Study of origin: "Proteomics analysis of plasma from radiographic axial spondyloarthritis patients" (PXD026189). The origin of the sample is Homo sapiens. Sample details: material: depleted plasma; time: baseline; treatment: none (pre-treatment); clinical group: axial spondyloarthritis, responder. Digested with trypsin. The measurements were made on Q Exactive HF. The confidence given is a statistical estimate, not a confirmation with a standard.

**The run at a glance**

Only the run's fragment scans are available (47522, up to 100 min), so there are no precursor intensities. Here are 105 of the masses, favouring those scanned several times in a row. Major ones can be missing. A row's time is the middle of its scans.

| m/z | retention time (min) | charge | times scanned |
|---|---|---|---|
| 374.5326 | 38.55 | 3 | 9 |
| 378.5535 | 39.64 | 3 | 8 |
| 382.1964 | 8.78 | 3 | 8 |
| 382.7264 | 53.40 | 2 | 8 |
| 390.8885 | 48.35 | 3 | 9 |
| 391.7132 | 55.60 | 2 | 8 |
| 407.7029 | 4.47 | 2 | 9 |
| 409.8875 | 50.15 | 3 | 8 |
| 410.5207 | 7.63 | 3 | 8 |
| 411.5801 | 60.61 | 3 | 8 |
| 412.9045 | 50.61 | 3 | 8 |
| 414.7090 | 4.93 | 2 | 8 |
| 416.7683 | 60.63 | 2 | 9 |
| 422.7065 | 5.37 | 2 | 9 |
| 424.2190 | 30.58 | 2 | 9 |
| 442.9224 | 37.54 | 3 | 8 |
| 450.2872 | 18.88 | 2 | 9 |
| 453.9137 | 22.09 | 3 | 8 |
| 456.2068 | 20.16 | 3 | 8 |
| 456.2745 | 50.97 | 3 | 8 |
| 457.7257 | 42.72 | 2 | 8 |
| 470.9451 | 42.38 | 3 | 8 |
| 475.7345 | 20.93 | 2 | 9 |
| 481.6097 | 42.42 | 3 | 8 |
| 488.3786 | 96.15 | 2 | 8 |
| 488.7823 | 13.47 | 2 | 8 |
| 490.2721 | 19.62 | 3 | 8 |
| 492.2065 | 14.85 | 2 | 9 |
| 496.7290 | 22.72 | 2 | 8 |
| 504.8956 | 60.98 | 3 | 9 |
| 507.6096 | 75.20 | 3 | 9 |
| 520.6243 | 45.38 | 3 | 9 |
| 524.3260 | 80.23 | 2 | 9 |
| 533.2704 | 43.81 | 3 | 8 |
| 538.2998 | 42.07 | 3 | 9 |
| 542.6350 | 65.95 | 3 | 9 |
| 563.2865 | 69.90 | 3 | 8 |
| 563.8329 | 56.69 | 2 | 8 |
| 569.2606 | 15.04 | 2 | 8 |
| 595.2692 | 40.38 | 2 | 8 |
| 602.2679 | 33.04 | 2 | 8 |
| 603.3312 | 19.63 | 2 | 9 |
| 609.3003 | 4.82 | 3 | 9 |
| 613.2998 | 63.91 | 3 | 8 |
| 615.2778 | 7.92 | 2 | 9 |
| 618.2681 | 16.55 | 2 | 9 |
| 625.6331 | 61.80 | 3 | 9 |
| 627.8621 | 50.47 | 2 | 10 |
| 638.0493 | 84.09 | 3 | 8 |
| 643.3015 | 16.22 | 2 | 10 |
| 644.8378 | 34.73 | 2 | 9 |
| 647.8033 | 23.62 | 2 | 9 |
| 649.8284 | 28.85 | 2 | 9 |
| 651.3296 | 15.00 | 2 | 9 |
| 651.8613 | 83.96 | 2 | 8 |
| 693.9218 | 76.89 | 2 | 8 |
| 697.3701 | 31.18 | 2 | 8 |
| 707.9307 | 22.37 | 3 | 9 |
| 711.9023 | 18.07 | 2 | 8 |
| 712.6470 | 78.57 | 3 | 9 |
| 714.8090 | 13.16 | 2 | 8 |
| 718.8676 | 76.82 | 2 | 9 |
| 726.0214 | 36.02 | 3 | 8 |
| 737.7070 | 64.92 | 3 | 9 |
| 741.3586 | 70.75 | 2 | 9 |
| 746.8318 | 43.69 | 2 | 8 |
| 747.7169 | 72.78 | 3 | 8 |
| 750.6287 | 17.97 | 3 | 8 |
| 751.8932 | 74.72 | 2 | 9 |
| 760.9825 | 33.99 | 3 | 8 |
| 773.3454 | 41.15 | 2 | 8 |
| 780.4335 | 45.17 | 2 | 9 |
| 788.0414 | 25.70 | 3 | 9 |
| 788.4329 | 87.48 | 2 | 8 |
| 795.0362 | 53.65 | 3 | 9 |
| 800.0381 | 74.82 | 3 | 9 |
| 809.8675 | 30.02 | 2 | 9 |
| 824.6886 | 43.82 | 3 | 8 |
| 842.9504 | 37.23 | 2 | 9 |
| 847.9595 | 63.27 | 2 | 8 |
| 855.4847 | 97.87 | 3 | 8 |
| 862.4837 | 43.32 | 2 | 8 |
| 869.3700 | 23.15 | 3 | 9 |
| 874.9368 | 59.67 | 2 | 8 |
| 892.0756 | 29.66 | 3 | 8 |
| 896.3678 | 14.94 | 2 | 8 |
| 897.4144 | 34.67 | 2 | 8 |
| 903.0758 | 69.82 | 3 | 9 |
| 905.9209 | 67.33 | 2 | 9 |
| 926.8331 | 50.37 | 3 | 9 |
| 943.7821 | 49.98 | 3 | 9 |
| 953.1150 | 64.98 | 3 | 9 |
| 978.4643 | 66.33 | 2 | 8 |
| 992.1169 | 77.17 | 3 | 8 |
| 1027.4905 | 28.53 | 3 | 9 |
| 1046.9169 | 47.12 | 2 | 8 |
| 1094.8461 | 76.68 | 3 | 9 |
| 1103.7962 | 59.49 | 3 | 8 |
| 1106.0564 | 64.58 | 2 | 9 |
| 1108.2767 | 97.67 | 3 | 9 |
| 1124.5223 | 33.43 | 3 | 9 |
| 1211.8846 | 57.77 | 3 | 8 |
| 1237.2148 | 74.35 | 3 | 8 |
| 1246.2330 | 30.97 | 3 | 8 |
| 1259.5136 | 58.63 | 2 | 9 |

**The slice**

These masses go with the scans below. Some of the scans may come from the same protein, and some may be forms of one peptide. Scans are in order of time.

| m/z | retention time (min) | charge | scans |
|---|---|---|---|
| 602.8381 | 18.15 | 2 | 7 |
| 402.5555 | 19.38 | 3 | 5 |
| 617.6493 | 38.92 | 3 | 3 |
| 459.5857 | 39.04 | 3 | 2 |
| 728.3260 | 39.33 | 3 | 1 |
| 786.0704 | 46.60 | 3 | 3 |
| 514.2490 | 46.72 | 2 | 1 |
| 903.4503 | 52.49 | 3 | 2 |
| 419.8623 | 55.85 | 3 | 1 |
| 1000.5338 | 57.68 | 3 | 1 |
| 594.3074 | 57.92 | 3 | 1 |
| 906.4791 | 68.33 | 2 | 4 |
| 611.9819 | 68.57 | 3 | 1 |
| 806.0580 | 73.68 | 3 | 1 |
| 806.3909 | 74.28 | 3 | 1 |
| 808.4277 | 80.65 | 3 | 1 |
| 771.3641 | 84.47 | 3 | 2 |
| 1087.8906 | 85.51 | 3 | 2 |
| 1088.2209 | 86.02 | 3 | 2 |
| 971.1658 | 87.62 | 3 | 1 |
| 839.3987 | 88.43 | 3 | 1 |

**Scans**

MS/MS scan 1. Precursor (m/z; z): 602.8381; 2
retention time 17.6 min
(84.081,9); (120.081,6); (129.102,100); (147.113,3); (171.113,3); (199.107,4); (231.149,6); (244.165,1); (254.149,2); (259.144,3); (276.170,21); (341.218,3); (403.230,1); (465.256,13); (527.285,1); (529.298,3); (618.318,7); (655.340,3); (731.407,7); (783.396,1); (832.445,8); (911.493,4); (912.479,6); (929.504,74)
Hits:
  FKPTLSQQQK [0.99]
From: Inter-alpha-trypsin inhibitor heavy chain H4 (ITIH4, Q14624)
Fragment assignments: {"y1-H2O+": 129.102, "y8+": 929.504, "b2+": 276.170, "y8++": 465.256, "K-NH3 immonium": 84.081, "y7+": 832.445, "y5+": 618.318, "y6+": 731.407, "F immonium": 120.081, "y8-H2O+": 911.493, "internal PT": 199.107, "internal PT-CO": 171.113, "b2-NH3+": 259.144, "internal PTLSQQ": 655.340, "y1+": 147.113, "y9++": 529.298, "y3+": 403.230, "internal PTLSQ": 527.285}

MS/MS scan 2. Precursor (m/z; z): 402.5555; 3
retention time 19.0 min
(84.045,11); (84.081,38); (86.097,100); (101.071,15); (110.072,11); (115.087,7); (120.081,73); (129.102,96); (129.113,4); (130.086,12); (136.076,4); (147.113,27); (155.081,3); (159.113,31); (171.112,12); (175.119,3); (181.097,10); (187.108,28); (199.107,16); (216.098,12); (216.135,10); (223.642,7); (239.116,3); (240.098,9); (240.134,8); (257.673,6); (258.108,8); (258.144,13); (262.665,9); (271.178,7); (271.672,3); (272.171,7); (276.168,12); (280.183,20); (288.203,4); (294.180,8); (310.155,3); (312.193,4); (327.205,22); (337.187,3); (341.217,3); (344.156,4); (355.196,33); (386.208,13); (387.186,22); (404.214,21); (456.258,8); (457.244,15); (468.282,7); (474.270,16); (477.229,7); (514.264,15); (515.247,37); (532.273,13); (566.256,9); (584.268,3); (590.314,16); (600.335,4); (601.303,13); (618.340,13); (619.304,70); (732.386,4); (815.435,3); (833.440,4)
Compared with scan 1, the neutral mass is about 0.98 Da heavier. The peaks in common include that scan's b2+ and y1+. Shifted by that mass: that scan's y3+ to 404.214, y5+ to 619.304, y6+ to 732.386, y7+ to 833.440.
Hits:
  FKPTLSQQQ(deam)K [0.80]
  FKPTLSQQ(deam)QK [0.20]
The doubt is over which residue is modified.
From: Inter-alpha-trypsin inhibitor heavy chain H4 (ITIH4, Q14624)
Fragment assignments (first sequence): {"L/I immonium": 86.097, "y1-H2O+": 129.102, "F immonium": 120.081, "y5+": 619.304, "K-NH3 immonium": 84.081, "y4-NH3+": 515.247, "y1+": 147.113, "y3-NH3+": 387.186, "internal KPT": 327.205, "y3+": 404.214, "internal PT": 199.107, "b4+": 474.270, "Q immonium": 101.071, "b4-NH3+": 457.244, "y4-H2O+": 514.264, "y2-H2O+": 258.144, "y4+": 532.273, "y1-NH3+": 130.086, "internal PT-CO": 171.112, "internal SQ": 216.098, "b2+": 276.168, "Q-NH3 immonium": 84.045, "internal PT-H2O": 181.097, "internal QQ(deam)": 258.108, "b4-H2O+": 456.258, "b5++": 294.180, "internal SQQ": 344.156, "internal PTL": 312.193, "y7+": 833.440, "y6+": 732.386, "y5++": 310.155, "y7-H2O+": 815.435}

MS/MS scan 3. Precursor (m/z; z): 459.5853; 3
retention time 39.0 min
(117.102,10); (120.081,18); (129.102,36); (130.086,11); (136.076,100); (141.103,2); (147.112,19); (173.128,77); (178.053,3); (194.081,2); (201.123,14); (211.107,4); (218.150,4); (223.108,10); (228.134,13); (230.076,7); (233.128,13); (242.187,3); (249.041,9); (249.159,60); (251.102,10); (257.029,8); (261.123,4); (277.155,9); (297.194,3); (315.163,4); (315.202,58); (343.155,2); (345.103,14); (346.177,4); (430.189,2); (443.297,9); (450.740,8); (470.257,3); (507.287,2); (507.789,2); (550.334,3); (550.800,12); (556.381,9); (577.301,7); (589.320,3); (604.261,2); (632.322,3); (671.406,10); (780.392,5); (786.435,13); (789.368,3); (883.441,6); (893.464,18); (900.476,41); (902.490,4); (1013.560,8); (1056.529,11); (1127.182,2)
Hits: unassigned

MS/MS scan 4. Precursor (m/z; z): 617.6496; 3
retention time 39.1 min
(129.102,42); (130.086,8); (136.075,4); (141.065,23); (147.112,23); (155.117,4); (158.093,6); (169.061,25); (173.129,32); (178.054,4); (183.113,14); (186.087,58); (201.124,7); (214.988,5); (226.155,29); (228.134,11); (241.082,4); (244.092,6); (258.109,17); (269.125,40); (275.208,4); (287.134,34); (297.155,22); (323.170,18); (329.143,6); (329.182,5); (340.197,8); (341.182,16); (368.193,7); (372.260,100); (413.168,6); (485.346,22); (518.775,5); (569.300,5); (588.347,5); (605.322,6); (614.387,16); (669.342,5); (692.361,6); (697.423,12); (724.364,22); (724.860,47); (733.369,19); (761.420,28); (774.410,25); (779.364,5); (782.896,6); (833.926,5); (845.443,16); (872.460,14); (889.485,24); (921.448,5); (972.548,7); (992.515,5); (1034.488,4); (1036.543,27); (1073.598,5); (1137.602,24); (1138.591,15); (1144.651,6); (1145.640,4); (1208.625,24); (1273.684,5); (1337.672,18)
Hits:
  ANTVQEATFQM(ox)ELPKK [0.99]
From: Inter-alpha-trypsin inhibitor heavy chain H4 (ITIH4, Q14624)
Fragment assignments: {"y3+": 372.260, "b2+": 186.087, "y12-NH3++": 724.860, "y1-H2O+": 129.102, "b3-H2O+": 269.125, "b3+": 287.134, "internal TV-CO": 173.129, "internal PK": 226.155, "y6+": 761.420, "y8+": 1036.543, "b2-NH3+": 169.061, "y9+": 1137.602, "y10+": 1208.625, "y7+": 889.485, "y1+": 147.112, "y12-H2O++": 724.364, "y4+": 485.346, "y12++": 733.369, "y11+": 1337.672, "internal QE": 258.109, "y5+": 614.387, "internal TV-H2O": 183.113, "y7-NH3+": 872.460, "y6-CH4SO+": 697.423, "internal VQ": 228.134, "y1-NH3+": 130.086, "b4-H2O+": 368.193, "internal TV": 201.124, "y8-CH4SO+": 972.548, "a2+": 158.093, "internal QEA": 329.143, "y13++": 782.896, "internal TVQ": 329.182, "y8++": 518.775, "y9-CH4SO+": 1073.598, "y9++": 569.300, "y11++": 669.342, "y2+": 275.208}

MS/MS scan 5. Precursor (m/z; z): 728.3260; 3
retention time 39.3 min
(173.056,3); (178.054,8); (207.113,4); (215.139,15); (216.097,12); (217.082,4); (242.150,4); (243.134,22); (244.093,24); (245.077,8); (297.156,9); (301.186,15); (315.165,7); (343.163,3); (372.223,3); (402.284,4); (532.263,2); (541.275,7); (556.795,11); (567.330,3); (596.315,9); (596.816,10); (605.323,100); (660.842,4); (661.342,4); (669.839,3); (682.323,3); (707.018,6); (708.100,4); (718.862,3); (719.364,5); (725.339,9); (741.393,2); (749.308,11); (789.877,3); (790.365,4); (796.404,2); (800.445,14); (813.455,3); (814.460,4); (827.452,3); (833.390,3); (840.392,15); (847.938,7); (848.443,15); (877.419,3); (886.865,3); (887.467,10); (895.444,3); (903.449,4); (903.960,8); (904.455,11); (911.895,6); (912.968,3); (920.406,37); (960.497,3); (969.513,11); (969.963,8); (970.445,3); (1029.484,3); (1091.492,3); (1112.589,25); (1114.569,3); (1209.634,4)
Hits: not identified

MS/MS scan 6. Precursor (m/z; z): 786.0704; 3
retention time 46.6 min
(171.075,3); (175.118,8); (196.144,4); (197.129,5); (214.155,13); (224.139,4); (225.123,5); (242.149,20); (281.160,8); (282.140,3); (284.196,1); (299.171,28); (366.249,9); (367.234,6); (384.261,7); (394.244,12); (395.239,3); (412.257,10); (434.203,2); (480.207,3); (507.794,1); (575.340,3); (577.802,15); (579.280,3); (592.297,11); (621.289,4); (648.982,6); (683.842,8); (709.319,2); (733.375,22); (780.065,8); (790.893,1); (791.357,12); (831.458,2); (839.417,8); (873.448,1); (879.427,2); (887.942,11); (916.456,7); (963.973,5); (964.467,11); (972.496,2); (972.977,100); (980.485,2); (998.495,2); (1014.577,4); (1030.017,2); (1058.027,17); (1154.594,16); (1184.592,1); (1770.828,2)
Hits:
  QLGLP(ox)GPPDVPDHAAYHPFRR [0.90]
From: Inter-alpha-trypsin inhibitor heavy chain H4 (ITIH4, Q14624)
Fragment assignments: {"y17++": 972.977, "b3+": 299.171, "y12++": 733.375, "b2+": 242.149, "y19++": 1058.027, "y9+": 1154.594, "y9++": 577.802, "a2+": 214.155, "b4-H2O+": 394.244, "y15++": 887.942, "y17-NH3++": 964.467, "b4+": 412.257, "parent-H2O+++": 780.065, "y14++": 839.417, "y1+": 175.118, "b3-H2O+": 281.160, "y11++": 683.842, "a4+": 384.261, "y16++": 916.456, "internal VP": 197.129, "b2-NH3+": 225.123, "y17-H2O++": 963.973, "internal PPDVPD": 621.289, "b2-H2O+": 224.139, "internal P(ox)G": 171.075, "internal P(ox)GPPD": 480.207, "y4+": 575.340, "internal P(ox)GPPDV": 579.280, "y15-NH3++": 879.427, "b12-H2O+": 1184.592, "b9-H2O+": 873.448, "y13++": 790.893, "internal LGL": 284.196}

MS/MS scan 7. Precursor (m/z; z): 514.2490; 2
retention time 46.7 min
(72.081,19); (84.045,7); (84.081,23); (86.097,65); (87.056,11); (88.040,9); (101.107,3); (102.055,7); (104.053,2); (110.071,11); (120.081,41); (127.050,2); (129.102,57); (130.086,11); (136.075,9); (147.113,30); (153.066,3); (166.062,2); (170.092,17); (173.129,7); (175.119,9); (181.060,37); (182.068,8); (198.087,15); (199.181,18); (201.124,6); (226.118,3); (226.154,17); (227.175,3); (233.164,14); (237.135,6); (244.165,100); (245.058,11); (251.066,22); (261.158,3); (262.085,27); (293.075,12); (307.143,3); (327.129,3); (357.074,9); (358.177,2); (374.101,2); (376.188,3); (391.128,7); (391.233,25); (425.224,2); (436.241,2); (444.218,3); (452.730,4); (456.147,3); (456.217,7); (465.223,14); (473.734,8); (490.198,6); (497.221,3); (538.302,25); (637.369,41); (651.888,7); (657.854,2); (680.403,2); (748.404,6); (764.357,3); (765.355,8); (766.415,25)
Hits:
  NM(ox)EVFFPK [0.99]
From: Protein Z-dependent protease inhibitor (SERPINA10, Q9UK55)
Fragment assignments: {"y2+": 244.165, "y1-H2O+": 129.102, "F immonium": 120.081, "y5+": 637.369, "y1+": 147.113, "b2+": 262.085, "y4+": 538.302, "y3+": 391.233, "y6+": 766.415, "K-NH3 immonium": 84.081, "V immonium": 72.081, "y2-H2O+": 226.154, "b2-CH4SO+": 198.087, "y1-NH3+": 130.086, "a1+": 87.056, "b2-NH3+": 245.058, "E-H2O immonium": 84.045, "E immonium": 102.055, "b3+": 391.128, "y6-H2O+": 748.404, "b4+": 490.198, "b3-CH4SO+": 327.129, "internal EVF": 376.188, "K immonium": 101.107, "b3-NH3+": 374.101, "M immonium": 104.053, "internal EVF-H2O": 358.177}

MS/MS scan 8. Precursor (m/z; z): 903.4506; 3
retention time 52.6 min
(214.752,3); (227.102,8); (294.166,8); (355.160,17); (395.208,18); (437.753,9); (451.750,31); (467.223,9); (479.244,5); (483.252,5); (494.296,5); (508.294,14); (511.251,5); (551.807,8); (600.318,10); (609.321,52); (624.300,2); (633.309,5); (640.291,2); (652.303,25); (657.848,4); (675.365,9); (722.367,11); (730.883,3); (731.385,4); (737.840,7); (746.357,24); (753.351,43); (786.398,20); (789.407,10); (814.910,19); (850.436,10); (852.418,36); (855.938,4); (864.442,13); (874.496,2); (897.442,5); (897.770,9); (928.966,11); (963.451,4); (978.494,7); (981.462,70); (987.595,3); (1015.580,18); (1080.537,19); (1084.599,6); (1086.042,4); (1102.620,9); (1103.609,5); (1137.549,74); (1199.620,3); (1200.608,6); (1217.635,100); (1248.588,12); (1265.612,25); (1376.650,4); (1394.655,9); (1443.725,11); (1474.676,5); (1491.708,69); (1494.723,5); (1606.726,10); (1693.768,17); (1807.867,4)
Hits:
  HRQGPVNLLSDPEQGVEVTGQYER [0.99]
From: Inter-alpha-trypsin inhibitor heavy chain H4 (ITIH4, Q14624)
Fragment assignments: {"b11+": 1217.635, "y10+": 1137.549, "y8+": 981.462, "y13+": 1491.708, "b11++": 609.321, "y6+": 753.351, "y7+": 852.418, "b8++": 451.750, "y11+": 1265.612, "y5+": 652.303, "y13++": 746.357, "b14++": 786.398, "y9+": 1080.537, "b15++": 814.910, "b7++": 395.208, "b9+": 1015.580, "y15+": 1693.768, "internal PEQ": 355.160, "b9++": 508.294, "b16++": 864.442, "y11-NH3+": 1248.588, "b13+": 1443.725, "b17++": 928.966, "b13++": 722.367, "b7+": 789.407, "b11-H2O++": 600.318, "y14+": 1606.726, "y12+": 1394.655, "b6+": 675.365, "parent-NH3+++": 897.770, "b10+": 1102.620, "y3+": 467.223, "b2+": 294.166, "internal PE": 227.102, "b10++": 551.807, "b18++": 978.494, "y13-NH3++": 737.840, "b11-NH3+": 1200.608, "b10-H2O+": 1084.599, "internal PEQGV": 511.251, "y13-NH3+": 1474.676, "b4+": 479.244, "y11++": 633.309, "parent-H2O+++": 897.442, "b16-NH3++": 855.938, "y12-H2O+": 1376.650, "y8-H2O+": 963.451, "b12++": 657.848, "b11-H2O+": 1199.620, "internal PEQGVE": 640.291, "y11-H2O++": 624.300}

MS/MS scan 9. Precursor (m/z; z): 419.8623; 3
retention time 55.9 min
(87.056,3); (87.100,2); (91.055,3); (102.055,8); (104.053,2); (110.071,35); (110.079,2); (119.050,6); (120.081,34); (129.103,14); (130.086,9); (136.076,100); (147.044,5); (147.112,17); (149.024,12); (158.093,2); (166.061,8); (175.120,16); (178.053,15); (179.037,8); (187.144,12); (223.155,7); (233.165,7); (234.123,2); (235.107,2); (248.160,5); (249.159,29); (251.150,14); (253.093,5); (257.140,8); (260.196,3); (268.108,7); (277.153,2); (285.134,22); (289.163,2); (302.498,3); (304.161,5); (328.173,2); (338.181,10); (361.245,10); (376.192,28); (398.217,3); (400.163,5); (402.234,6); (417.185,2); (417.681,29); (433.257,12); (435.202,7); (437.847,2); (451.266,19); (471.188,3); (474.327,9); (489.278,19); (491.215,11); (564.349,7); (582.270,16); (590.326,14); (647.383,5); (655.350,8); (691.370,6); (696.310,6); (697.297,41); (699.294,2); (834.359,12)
Hits:
  YIFHN(deam)FMER [0.98]
From: Inter-alpha-trypsin inhibitor heavy chain H4 (ITIH4, Q14624)
Fragment assignments: {"Y immonium": 136.076, "y5+": 697.297, "H immonium": 110.071, "F immonium": 120.081, "a2+": 249.159, "y6++": 417.681, "internal FH": 285.134, "y1+": 175.120, "y4+": 582.270, "y6+": 834.359, "y7++": 491.215, "E immonium": 102.055, "internal FH-CO": 257.140, "y3+": 435.202, "internal HN(deam)": 253.093, "y2+": 304.161, "internal FHN(deam)": 400.163, "internal IFH": 398.217, "b2+": 277.153, "y1-NH3+": 158.093, "M immonium": 104.053}

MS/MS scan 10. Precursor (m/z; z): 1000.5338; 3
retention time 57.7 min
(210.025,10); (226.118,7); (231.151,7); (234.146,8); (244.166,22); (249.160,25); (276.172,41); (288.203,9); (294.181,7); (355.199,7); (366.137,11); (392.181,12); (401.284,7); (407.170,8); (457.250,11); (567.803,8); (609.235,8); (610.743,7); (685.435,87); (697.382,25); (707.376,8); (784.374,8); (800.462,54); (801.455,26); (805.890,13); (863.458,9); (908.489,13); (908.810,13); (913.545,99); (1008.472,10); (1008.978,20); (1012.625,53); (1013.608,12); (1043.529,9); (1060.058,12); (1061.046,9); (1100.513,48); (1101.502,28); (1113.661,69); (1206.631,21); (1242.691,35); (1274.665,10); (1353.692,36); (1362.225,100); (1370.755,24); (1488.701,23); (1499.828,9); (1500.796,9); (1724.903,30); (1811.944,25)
Hits:
  FKPTLSQ(deam)QQKSPEQQETVLDGNLIIR at M+1 [0.85]
  FKPTLSQQQKSPEQ(deam)QETVLDGNLIIR at M+1 [0.05]
From: Inter-alpha-trypsin inhibitor heavy chain H4 (ITIH4, Q14624)
Fragment assignments (first sequence): {"y24++": 1362.225, "y8+": 913.545, "y6+": 685.435, "y10+": 1113.661, "y7+": 800.462, "y9+": 1012.625, "b2+": 276.172, "b12-H2O+": 1353.692, "y11+": 1242.691, "y15+": 1724.903, "y16+": 1811.944, "y12+": 1370.755, "y21++": 1206.631, "b4-NH3+": 457.250, "b11+": 1274.665, "b18++": 1043.529, "b13+": 1500.796, "y2+": 288.203, "y3+": 401.284, "b5++": 294.181}

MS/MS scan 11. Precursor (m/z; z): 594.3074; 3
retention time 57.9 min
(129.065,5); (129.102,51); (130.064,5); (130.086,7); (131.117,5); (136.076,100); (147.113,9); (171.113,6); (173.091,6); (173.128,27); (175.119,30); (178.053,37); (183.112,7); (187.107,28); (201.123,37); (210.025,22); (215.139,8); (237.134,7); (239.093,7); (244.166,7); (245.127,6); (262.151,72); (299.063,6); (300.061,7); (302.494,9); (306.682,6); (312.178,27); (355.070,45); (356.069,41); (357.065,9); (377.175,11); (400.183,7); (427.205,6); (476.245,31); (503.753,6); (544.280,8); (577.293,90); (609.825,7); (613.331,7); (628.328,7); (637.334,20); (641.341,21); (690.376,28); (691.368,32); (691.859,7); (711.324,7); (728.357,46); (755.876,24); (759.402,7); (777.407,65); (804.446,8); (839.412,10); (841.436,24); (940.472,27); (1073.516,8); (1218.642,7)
Hits:
  AEKNGIDIYSLTVDSR [0.99]
From: Inter-alpha-trypsin inhibitor heavy chain H4 (ITIH4, Q14624)
Fragment assignments: {"Y immonium": 136.076, "y5+": 577.293, "y2+": 262.151, "y7+": 777.407, "b7+": 728.357, "internal SL": 201.123, "y4+": 476.245, "y1+": 175.119, "y6+": 690.376, "internal SL-CO": 173.128, "y8+": 940.472, "b8+": 841.436, "y11++": 641.341, "y3+": 377.175, "internal LT": 215.139, "b10-H2O+": 1073.516, "b6+": 613.331, "y7-H2O+": 759.402, "internal NGID": 400.183, "b7-NH3+": 711.324, "internal SL-H2O": 183.112, "a2+": 173.091, "y2-NH3+": 245.127, "internal GI": 171.113}

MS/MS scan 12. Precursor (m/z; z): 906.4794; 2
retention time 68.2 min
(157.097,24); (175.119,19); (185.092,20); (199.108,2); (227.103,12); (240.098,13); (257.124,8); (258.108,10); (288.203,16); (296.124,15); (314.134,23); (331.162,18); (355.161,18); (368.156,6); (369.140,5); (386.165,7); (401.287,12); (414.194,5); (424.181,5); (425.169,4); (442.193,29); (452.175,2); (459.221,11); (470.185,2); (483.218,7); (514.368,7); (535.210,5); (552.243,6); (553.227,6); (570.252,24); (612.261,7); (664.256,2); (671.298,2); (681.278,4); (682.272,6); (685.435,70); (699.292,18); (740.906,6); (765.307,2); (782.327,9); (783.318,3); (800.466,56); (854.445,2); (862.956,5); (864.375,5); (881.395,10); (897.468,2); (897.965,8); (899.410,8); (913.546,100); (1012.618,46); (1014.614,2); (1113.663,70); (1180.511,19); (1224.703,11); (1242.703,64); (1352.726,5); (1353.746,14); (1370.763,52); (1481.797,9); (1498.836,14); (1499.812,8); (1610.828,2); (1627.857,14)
Hits:
  SPEQQETVLDGNLIIR [0.99]
From: Inter-alpha-trypsin inhibitor heavy chain H4 (ITIH4, Q14624)
Fragment assignments: {"y8+": 913.546, "y10+": 1113.663, "y6+": 685.435, "y11+": 1242.703, "y7+": 800.466, "y12+": 1370.763, "y9+": 1012.618, "b4+": 442.193, "b5+": 570.252, "a2+": 157.097, "b3+": 314.134, "b2+": 185.092, "y1+": 175.119, "b6+": 699.292, "internal PEQ": 355.161, "y2+": 288.203, "b3-H2O+": 296.124, "y12-NH3+": 1353.746, "y14+": 1627.857, "internal EQ-H2O": 240.098, "internal PE": 227.103, "y3+": 401.287, "y11-H2O+": 1224.703, "internal EQ": 258.108, "b8-H2O+": 881.395, "y13-NH3+": 1481.797, "b7-H2O+": 782.327, "b8+": 899.410, "parent-NH3++": 897.965, "internal QQ": 257.124, "internal PEQQE": 612.261, "y4+": 514.368, "internal PEQQ": 483.218, "internal EQQ": 386.165, "b5-H2O+": 552.243, "internal EQQ-H2O": 368.156, "b5-NH3+": 553.227, "b6-NH3+": 682.272, "y13-H2O++": 740.906, "b4-H2O+": 424.181, "y15++": 862.956, "b4-NH3+": 425.169, "b6-H2O+": 681.278, "b7-NH3+": 783.318, "parent-H2O++": 897.468, "internal PE-CO": 199.108, "a6+": 671.298, "y14-NH3+": 1610.828, "y15-NH3++": 854.445}

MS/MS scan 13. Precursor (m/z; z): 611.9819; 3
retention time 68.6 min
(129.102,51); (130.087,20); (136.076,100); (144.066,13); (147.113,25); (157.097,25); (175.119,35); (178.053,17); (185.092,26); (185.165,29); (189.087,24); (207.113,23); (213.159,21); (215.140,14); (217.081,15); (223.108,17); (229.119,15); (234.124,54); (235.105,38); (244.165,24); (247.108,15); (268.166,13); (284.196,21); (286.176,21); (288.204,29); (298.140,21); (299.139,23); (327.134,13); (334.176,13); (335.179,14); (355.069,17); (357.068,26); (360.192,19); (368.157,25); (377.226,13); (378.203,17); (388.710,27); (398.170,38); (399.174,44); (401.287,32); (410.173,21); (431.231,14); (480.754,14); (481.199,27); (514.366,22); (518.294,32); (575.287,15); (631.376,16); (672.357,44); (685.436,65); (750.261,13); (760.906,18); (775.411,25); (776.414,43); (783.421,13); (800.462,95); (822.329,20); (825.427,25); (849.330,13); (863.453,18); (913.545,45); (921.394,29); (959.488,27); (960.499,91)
Relative to scan 12, this peptide measures about 21.98 Da heavier. The peaks in common include that scan's b2+, y1+, y2+, y3+, y4+, y6+, y7+ and y8+. Moved by the same mass: that scan's b8+ to 921.394.
Hits:
  SPEQQETVLDGNLIIR and a sodium ion in place of a proton (+21.982 Da), position not fixed by the fragments [0.90]
From: Inter-alpha-trypsin inhibitor heavy chain H4 (ITIH4, Q14624)
Fragment assignments: {"y7+": 800.462, "y6+": 685.436, "y8+": 913.545, "y1+": 175.119, "y3+": 401.287, "b8+": 921.394, "y2+": 288.204, "b2+": 185.092, "a2+": 157.097, "y14++": 825.427, "y4+": 514.366, "b7+": 822.329, "y13++": 760.906}

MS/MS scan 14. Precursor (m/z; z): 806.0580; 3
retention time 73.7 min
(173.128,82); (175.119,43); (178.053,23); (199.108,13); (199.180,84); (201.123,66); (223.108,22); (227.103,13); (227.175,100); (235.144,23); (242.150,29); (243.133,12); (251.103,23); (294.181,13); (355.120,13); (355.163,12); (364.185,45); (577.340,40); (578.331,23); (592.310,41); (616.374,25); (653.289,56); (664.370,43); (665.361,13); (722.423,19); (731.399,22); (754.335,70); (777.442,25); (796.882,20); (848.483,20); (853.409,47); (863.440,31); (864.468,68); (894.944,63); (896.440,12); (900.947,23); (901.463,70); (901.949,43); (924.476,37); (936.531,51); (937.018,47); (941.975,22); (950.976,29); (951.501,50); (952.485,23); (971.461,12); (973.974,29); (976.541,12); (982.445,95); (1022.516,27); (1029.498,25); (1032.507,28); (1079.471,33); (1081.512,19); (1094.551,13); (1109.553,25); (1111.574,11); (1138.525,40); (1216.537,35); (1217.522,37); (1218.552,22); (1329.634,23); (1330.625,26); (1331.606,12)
Hits:
  QGPVNLLSDPEQGVEVTGQ(deam)YER [0.85]
From: Inter-alpha-trypsin inhibitor heavy chain H4 (ITIH4, Q14624)
Fragment assignments: {"y8+": 982.445, "y6+": 754.335, "y5+": 653.289, "y7+": 853.409, "y1+": 175.119, "b6-NH3+": 592.310, "y10+": 1138.525, "b9+": 924.476, "y9+": 1081.512, "b7+": 722.423, "internal PEQ": 355.163}

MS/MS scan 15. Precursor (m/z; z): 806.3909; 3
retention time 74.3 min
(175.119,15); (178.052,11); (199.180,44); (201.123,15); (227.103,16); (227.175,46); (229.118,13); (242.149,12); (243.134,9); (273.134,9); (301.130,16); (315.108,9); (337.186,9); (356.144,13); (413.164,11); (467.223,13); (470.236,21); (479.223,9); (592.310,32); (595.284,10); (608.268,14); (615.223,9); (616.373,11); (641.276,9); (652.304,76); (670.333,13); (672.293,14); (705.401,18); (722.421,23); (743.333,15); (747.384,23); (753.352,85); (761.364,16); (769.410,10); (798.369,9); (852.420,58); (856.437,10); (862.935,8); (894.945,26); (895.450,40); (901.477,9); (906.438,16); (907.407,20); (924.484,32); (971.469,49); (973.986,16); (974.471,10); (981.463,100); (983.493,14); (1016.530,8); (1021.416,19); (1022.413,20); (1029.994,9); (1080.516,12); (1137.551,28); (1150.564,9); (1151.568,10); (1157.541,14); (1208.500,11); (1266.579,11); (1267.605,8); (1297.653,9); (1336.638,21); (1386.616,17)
Hits:
  QGPVNLLSDPEQ(deam)GVEVTGQYER at M+1 [0.30]
From: Inter-alpha-trypsin inhibitor heavy chain H4 (ITIH4, Q14624), if the peptide is right
Fragment assignments: {"y8+": 981.463, "y6+": 753.352, "y5+": 652.304, "y7+": 852.420, "internal LL": 227.175, "internal LL-CO": 199.180, "b6-NH3+": 592.310, "b9+": 924.484, "y10+": 1137.551, "b7+": 722.421, "b13+": 1336.638, "b7-NH3+": 705.401, "internal PE": 227.103, "internal LS": 201.123, "y1+": 175.119, "internal PEQ(deam)": 356.144, "internal VE": 229.118, "y3+": 467.223, "y9+": 1080.516, "internal PEQ(deam)G": 413.164, "y11+": 1266.579, "b11+ 13C": 1151.568, "y4+": 595.284, "internal PEQ(deam)GVE": 641.276, "b5-NH3+": 479.223, "b11+": 1150.564}

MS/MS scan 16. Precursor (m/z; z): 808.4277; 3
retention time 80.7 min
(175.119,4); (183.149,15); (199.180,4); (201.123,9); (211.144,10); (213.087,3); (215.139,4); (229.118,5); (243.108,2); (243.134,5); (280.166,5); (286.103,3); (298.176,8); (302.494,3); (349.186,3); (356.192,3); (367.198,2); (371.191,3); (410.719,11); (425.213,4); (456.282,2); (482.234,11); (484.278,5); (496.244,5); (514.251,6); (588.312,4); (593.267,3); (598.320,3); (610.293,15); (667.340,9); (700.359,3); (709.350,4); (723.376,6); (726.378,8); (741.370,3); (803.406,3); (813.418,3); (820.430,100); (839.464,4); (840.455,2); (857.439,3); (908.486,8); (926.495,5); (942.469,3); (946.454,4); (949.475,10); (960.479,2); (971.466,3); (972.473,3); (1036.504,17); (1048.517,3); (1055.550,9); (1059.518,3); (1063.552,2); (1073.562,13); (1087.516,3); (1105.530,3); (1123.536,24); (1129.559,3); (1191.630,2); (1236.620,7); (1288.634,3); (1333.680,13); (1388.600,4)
Hits:
  VILINSPIEANSDESDIIHSVR at M+2 [0.60]
From: PDZ domain-containing protein 7 (PDZD7, Q9H5P4), if the peptide is right
Fragment assignments: {"y9+": 1055.550, "y8-H2O+": 908.486, "y8+": 926.495, "y7+": 839.464, "y1+": 175.119, "y19++": 1048.517}

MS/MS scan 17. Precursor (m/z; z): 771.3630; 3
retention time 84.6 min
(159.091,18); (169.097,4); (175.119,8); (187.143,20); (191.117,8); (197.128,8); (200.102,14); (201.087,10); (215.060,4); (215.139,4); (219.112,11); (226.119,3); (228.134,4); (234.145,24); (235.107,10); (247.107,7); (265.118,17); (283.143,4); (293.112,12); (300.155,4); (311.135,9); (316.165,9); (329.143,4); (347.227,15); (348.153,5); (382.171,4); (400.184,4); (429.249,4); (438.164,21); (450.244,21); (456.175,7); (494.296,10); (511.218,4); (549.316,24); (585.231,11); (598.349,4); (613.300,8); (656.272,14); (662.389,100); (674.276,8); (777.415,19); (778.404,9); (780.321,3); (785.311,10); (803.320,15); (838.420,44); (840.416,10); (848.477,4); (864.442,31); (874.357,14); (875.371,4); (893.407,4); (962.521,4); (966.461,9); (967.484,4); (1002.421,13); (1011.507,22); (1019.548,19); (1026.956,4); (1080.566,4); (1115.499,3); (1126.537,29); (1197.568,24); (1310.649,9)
Hits:
  EYYFAEAQIADFSDPAFISK [0.99]
From: Heparin cofactor 2 (SERPIND1, P05546)
Fragment assignments: {"y6+": 662.389, "y8+": 864.442, "y10+": 1126.537, "y11+": 1197.568, "y2+": 234.145, "y9+": 1011.507, "b3-H2O+": 438.164, "y7+": 777.415, "a2+": 265.118, "b6+": 803.320, "y3+": 347.227, "internal AQ": 200.102, "b7+": 874.357, "b5-H2O+": 656.272, "b8+": 1002.421, "b2+": 293.112, "b4-H2O+": 585.231, "internal FA": 219.112, "internal AE": 201.087, "b6-H2O+": 785.311, "internal FS": 235.107, "y4+": 494.296, "internal PAF": 316.165, "y12+": 1310.649, "internal YF": 311.135, "b5+": 674.276, "internal FA-CO": 191.117, "b3+": 456.175, "internal FAE": 348.153, "internal PAFI": 429.249, "internal IAD": 300.155, "internal EAQ": 329.143, "internal PA": 169.097, "internal YF-CO": 283.143, "internal YFAE": 511.218, "b9+": 1115.499}

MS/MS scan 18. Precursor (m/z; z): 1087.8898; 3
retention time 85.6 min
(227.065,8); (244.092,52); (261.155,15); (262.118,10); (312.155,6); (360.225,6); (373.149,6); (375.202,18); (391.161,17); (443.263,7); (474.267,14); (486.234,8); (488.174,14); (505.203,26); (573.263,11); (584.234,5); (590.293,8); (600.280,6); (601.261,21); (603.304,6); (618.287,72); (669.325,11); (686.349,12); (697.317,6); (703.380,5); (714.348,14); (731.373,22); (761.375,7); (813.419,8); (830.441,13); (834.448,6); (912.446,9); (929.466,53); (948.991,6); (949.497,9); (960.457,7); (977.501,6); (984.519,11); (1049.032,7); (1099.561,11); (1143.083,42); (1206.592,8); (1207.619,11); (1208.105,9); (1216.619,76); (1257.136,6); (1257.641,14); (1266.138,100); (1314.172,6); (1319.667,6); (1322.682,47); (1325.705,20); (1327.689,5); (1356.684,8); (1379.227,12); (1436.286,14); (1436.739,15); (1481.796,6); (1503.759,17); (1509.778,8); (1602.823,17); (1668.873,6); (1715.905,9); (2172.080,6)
Hits:
  DQFNLIVFSTEATQWRPSLVPASAENVNK [0.99]
From: Inter-alpha-trypsin inhibitor heavy chain H4 (ITIH4, Q14624)
Fragment assignments: {"y23++": 1266.138, "y22++": 1216.619, "b5+": 618.287, "y9+": 929.466, "b2+": 244.092, "y24++": 1322.682, "y21++": 1143.083, "b4+": 505.203, "b6+": 731.373, "b5-NH3+": 601.261, "y13+": 1325.705, "internal FNL": 375.202, "b3+": 391.161, "y2+": 261.155, "y4+": 474.267, "b6-NH3+": 714.348, "y23-NH3++": 1257.641, "b4-NH3+": 488.174, "b7+": 830.441, "y25++": 1379.227, "y20++": 1099.561, "y18++": 984.519, "y22-H2O++": 1207.619, "internal FN": 262.118, "y22-NH3++": 1208.105, "y9-NH3+": 912.446, "y17++ 13C": 949.497, "b7-NH3+": 813.419, "b2-NH3+": 227.065, "a5+": 590.293, "y27++": 1509.778, "b16-NH3++": 960.457, "y19++": 1049.032, "y7+": 761.375, "y15++": 834.448, "y14+": 1481.796, "b5-H2O+": 600.280, "y17++": 948.991, "b3-H2O+": 373.149, "y5+": 603.304, "y23-H2O++": 1257.136, "y24-NH3++": 1314.172, "b8+": 977.501, "y3+": 360.225, "a6+": 703.380}

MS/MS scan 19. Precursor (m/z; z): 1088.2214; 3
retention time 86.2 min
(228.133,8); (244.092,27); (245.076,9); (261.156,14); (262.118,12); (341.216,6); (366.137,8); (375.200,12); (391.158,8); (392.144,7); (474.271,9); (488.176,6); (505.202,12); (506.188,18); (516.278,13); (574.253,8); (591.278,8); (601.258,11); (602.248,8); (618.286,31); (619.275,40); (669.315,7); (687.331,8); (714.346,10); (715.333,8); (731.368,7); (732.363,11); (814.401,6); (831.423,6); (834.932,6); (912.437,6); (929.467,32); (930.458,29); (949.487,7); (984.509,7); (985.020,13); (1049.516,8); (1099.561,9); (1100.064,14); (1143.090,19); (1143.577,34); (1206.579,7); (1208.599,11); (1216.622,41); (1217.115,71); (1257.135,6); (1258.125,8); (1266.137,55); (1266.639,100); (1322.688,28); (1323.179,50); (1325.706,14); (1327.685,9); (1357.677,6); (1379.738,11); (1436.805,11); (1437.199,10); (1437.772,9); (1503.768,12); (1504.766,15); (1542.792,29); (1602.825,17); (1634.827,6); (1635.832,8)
Hits:
  DQ(deam)FNLIVFSTEATQWRPSLVPASAENVNK [0.50]
  DQFN(deam)LIVFSTEATQWRPSLVPASAENVNK [0.35]
The doubt is over which residue is modified.
From: Inter-alpha-trypsin inhibitor heavy chain H4 (ITIH4, Q14624)
Fragment assignments (first sequence): {"y23++ 13C": 1266.639, "y22++ 13C": 1217.115, "y23++": 1266.137, "y24++ 13C": 1323.179, "y22++": 1216.622, "b5+": 619.275, "y9+": 929.467, "y24++": 1322.688, "y21++": 1143.090, "b4+": 506.188, "y2+": 261.156, "y13+": 1325.706, "y20++ 13C": 1100.064, "internal FNL": 375.200, "b5-H2O+": 601.258, "b6+": 732.363, "b6-H2O+": 714.346, "y4+": 474.271, "y20++": 1099.561, "b2+": 245.076, "internal Q(deam)FN": 391.158, "b5-NH3+": 602.248, "a5+": 591.278, "b6-NH3+": 715.333, "y18++": 984.509, "b3+": 392.144, "y9-NH3+": 912.437, "internal NLI": 341.216, "b7-NH3+": 814.401, "b4-H2O+": 488.176, "y23-H2O++": 1257.135, "b7+": 831.423}

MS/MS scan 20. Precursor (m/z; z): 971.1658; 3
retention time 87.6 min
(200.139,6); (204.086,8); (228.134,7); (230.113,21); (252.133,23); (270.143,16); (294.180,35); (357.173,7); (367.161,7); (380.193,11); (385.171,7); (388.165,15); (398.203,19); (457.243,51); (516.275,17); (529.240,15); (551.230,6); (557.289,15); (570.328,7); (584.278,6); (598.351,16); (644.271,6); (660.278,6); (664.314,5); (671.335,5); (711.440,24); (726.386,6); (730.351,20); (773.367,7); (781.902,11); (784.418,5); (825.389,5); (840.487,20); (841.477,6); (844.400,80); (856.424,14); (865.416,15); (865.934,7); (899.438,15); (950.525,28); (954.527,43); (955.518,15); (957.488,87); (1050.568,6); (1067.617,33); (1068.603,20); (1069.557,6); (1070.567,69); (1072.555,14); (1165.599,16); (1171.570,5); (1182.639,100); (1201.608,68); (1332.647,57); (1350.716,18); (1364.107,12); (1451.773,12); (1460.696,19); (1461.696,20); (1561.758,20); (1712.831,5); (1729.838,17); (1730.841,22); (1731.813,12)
Hits:
  GLIKDALENIDPATQMMILNC(cam)IYFK [0.99]
From: Heparin cofactor 2 (SERPIND1, P05546)
Fragment assignments: {"b11+": 1182.639, "y7+": 957.488, "y6+": 844.400, "y8+": 1070.567, "y9+": 1201.608, "y10+": 1332.647, "y3+": 457.243, "b9+": 954.527, "y2+": 294.180, "b10+": 1067.617, "b7+": 711.440, "internal PAT-H2O": 252.133, "y14+ 13C": 1730.841, "internal TQ": 230.113, "b8+": 840.487, "y12+": 1561.758, "y11+ 13C": 1461.696, "y5+": 730.351, "y11+": 1460.696, "internal PATQ": 398.203, "b13+": 1350.716, "y14+": 1729.838, "internal PAT": 270.143, "b6+": 598.351, "b11-NH3+": 1165.599, "internal LNC(cam)": 388.165, "y14++": 865.416, "internal PATQM": 529.240, "y14-H2O++": 856.424, "b14+": 1451.773, "b15-NH3++": 781.902, "y4+": 570.328, "y5-NH3++": 357.173, "internal DPAT": 385.171, "internal NI": 228.134, "b10-NH3+": 1050.568, "internal NC(cam)IY": 551.230, "internal NI-CO": 200.139, "internal PATQMM": 660.278, "b14++": 726.386, "b21++": 1171.570, "y14-NH3+": 1712.831}

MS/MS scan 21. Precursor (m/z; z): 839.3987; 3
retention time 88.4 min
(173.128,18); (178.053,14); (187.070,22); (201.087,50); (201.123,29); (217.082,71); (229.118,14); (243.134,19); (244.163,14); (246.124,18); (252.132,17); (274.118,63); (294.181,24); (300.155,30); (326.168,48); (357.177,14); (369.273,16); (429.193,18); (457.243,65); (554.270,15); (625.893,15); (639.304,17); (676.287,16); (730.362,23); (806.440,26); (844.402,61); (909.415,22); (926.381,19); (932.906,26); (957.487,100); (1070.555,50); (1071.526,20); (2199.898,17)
Relative to scan 20, the neutral mass is about 395.30 Da lighter. Recurring here: scan 20's y2+, y3+, y5+, y6+, y7+ and y8+.
Hits:
  DALENIDPATQMM(ox)ILNC(cam)IYFK [0.50]
  DALENIDPATQM(ox)MILNC(cam)IYFK [0.40]
The doubt is over which residue is modified.
From: Heparin cofactor 2 (SERPIND1, P05546)
Fragment assignments (first sequence): {"y7+": 957.487, "y3+": 457.243, "y6+": 844.402, "y8+": 1070.555, "internal IDP": 326.168, "b3+": 300.155, "internal ID-CO": 201.123, "y2+": 294.181, "y5+": 730.362, "b2+": 187.070, "internal LE": 243.134, "b4+": 429.193, "b6-NH3+": 639.304, "internal LEN": 357.177, "internal ID": 229.118}

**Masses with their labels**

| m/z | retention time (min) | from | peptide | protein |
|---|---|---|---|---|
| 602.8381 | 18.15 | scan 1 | FKPTLSQQQK | ITIH4 |
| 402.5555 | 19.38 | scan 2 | FKPTLSQQQ(deam)K (site uncertain) | ITIH4 |
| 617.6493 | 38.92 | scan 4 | ANTVQEATFQM(ox)ELPKK | ITIH4 |
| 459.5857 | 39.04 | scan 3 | unknown | - |
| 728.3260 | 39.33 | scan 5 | unknown | - |
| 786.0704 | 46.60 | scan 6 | QLGLP(ox)GPPDVPDHAAYHPFRR | ITIH4 |
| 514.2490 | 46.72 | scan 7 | NM(ox)EVFFPK | SERPINA10 |
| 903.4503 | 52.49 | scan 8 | HRQGPVNLLSDPEQGVEVTGQYER | ITIH4 |
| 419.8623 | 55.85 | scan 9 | YIFHN(deam)FMER | ITIH4 |
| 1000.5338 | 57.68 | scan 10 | FKPTLSQ(deam)QQKSPEQQETVLDGNLIIR at M+1 | ITIH4 |
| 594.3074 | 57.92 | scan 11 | AEKNGIDIYSLTVDSR | ITIH4 |
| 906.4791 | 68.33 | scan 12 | SPEQQETVLDGNLIIR | ITIH4 |
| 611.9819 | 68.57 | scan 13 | SPEQQETVLDGNLIIR and a sodium ion in place of a proton (+21.982 Da), position not fixed by the fragments | ITIH4 |
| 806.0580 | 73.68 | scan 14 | QGPVNLLSDPEQGVEVTGQ(deam)YER | ITIH4 |
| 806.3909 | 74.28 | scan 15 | QGPVNLLSDPEQ(deam)GVEVTGQYER at M+1 (only a guess) | ITIH4, if the peptide is right |
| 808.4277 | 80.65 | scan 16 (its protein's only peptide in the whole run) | VILINSPIEANSDESDIIHSVR at M+2 (uncertain) | PDZD7, if the peptide is right (rests on one peptide) |
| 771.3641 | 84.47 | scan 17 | EYYFAEAQIADFSDPAFISK | SERPIND1 |
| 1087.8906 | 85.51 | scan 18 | DQFNLIVFSTEATQWRPSLVPASAENVNK | ITIH4 |
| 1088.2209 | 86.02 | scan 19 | DQ(deam)FNLIVFSTEATQWRPSLVPASAENVNK (site uncertain) | ITIH4 |
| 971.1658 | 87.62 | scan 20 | GLIKDALENIDPATQMMILNC(cam)IYFK | SERPIND1 |
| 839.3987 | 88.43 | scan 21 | DALENIDPATQMM(ox)ILNC(cam)IYFK (site uncertain) | SERPIND1 |

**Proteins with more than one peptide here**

- Scans 1, 2, 4, 6, 8, 9, 10, 11, 12, 13, 14, 18 and 19: 10 peptides of Inter-alpha-trypsin inhibitor heavy chain H4 (ITIH4, Q14624). These scans cover residues 28-43, 61-76, 215-240, 308-336, 538-546, 669-689 and 752-775 of its 930 residues. Scan 15 may belong here too.
- Scans 17, 20 and 21: 3 peptides of Heparin cofactor 2 (SERPIND1, P05546). These scans cover residues 242-261 and 272-296 of its 499 residues.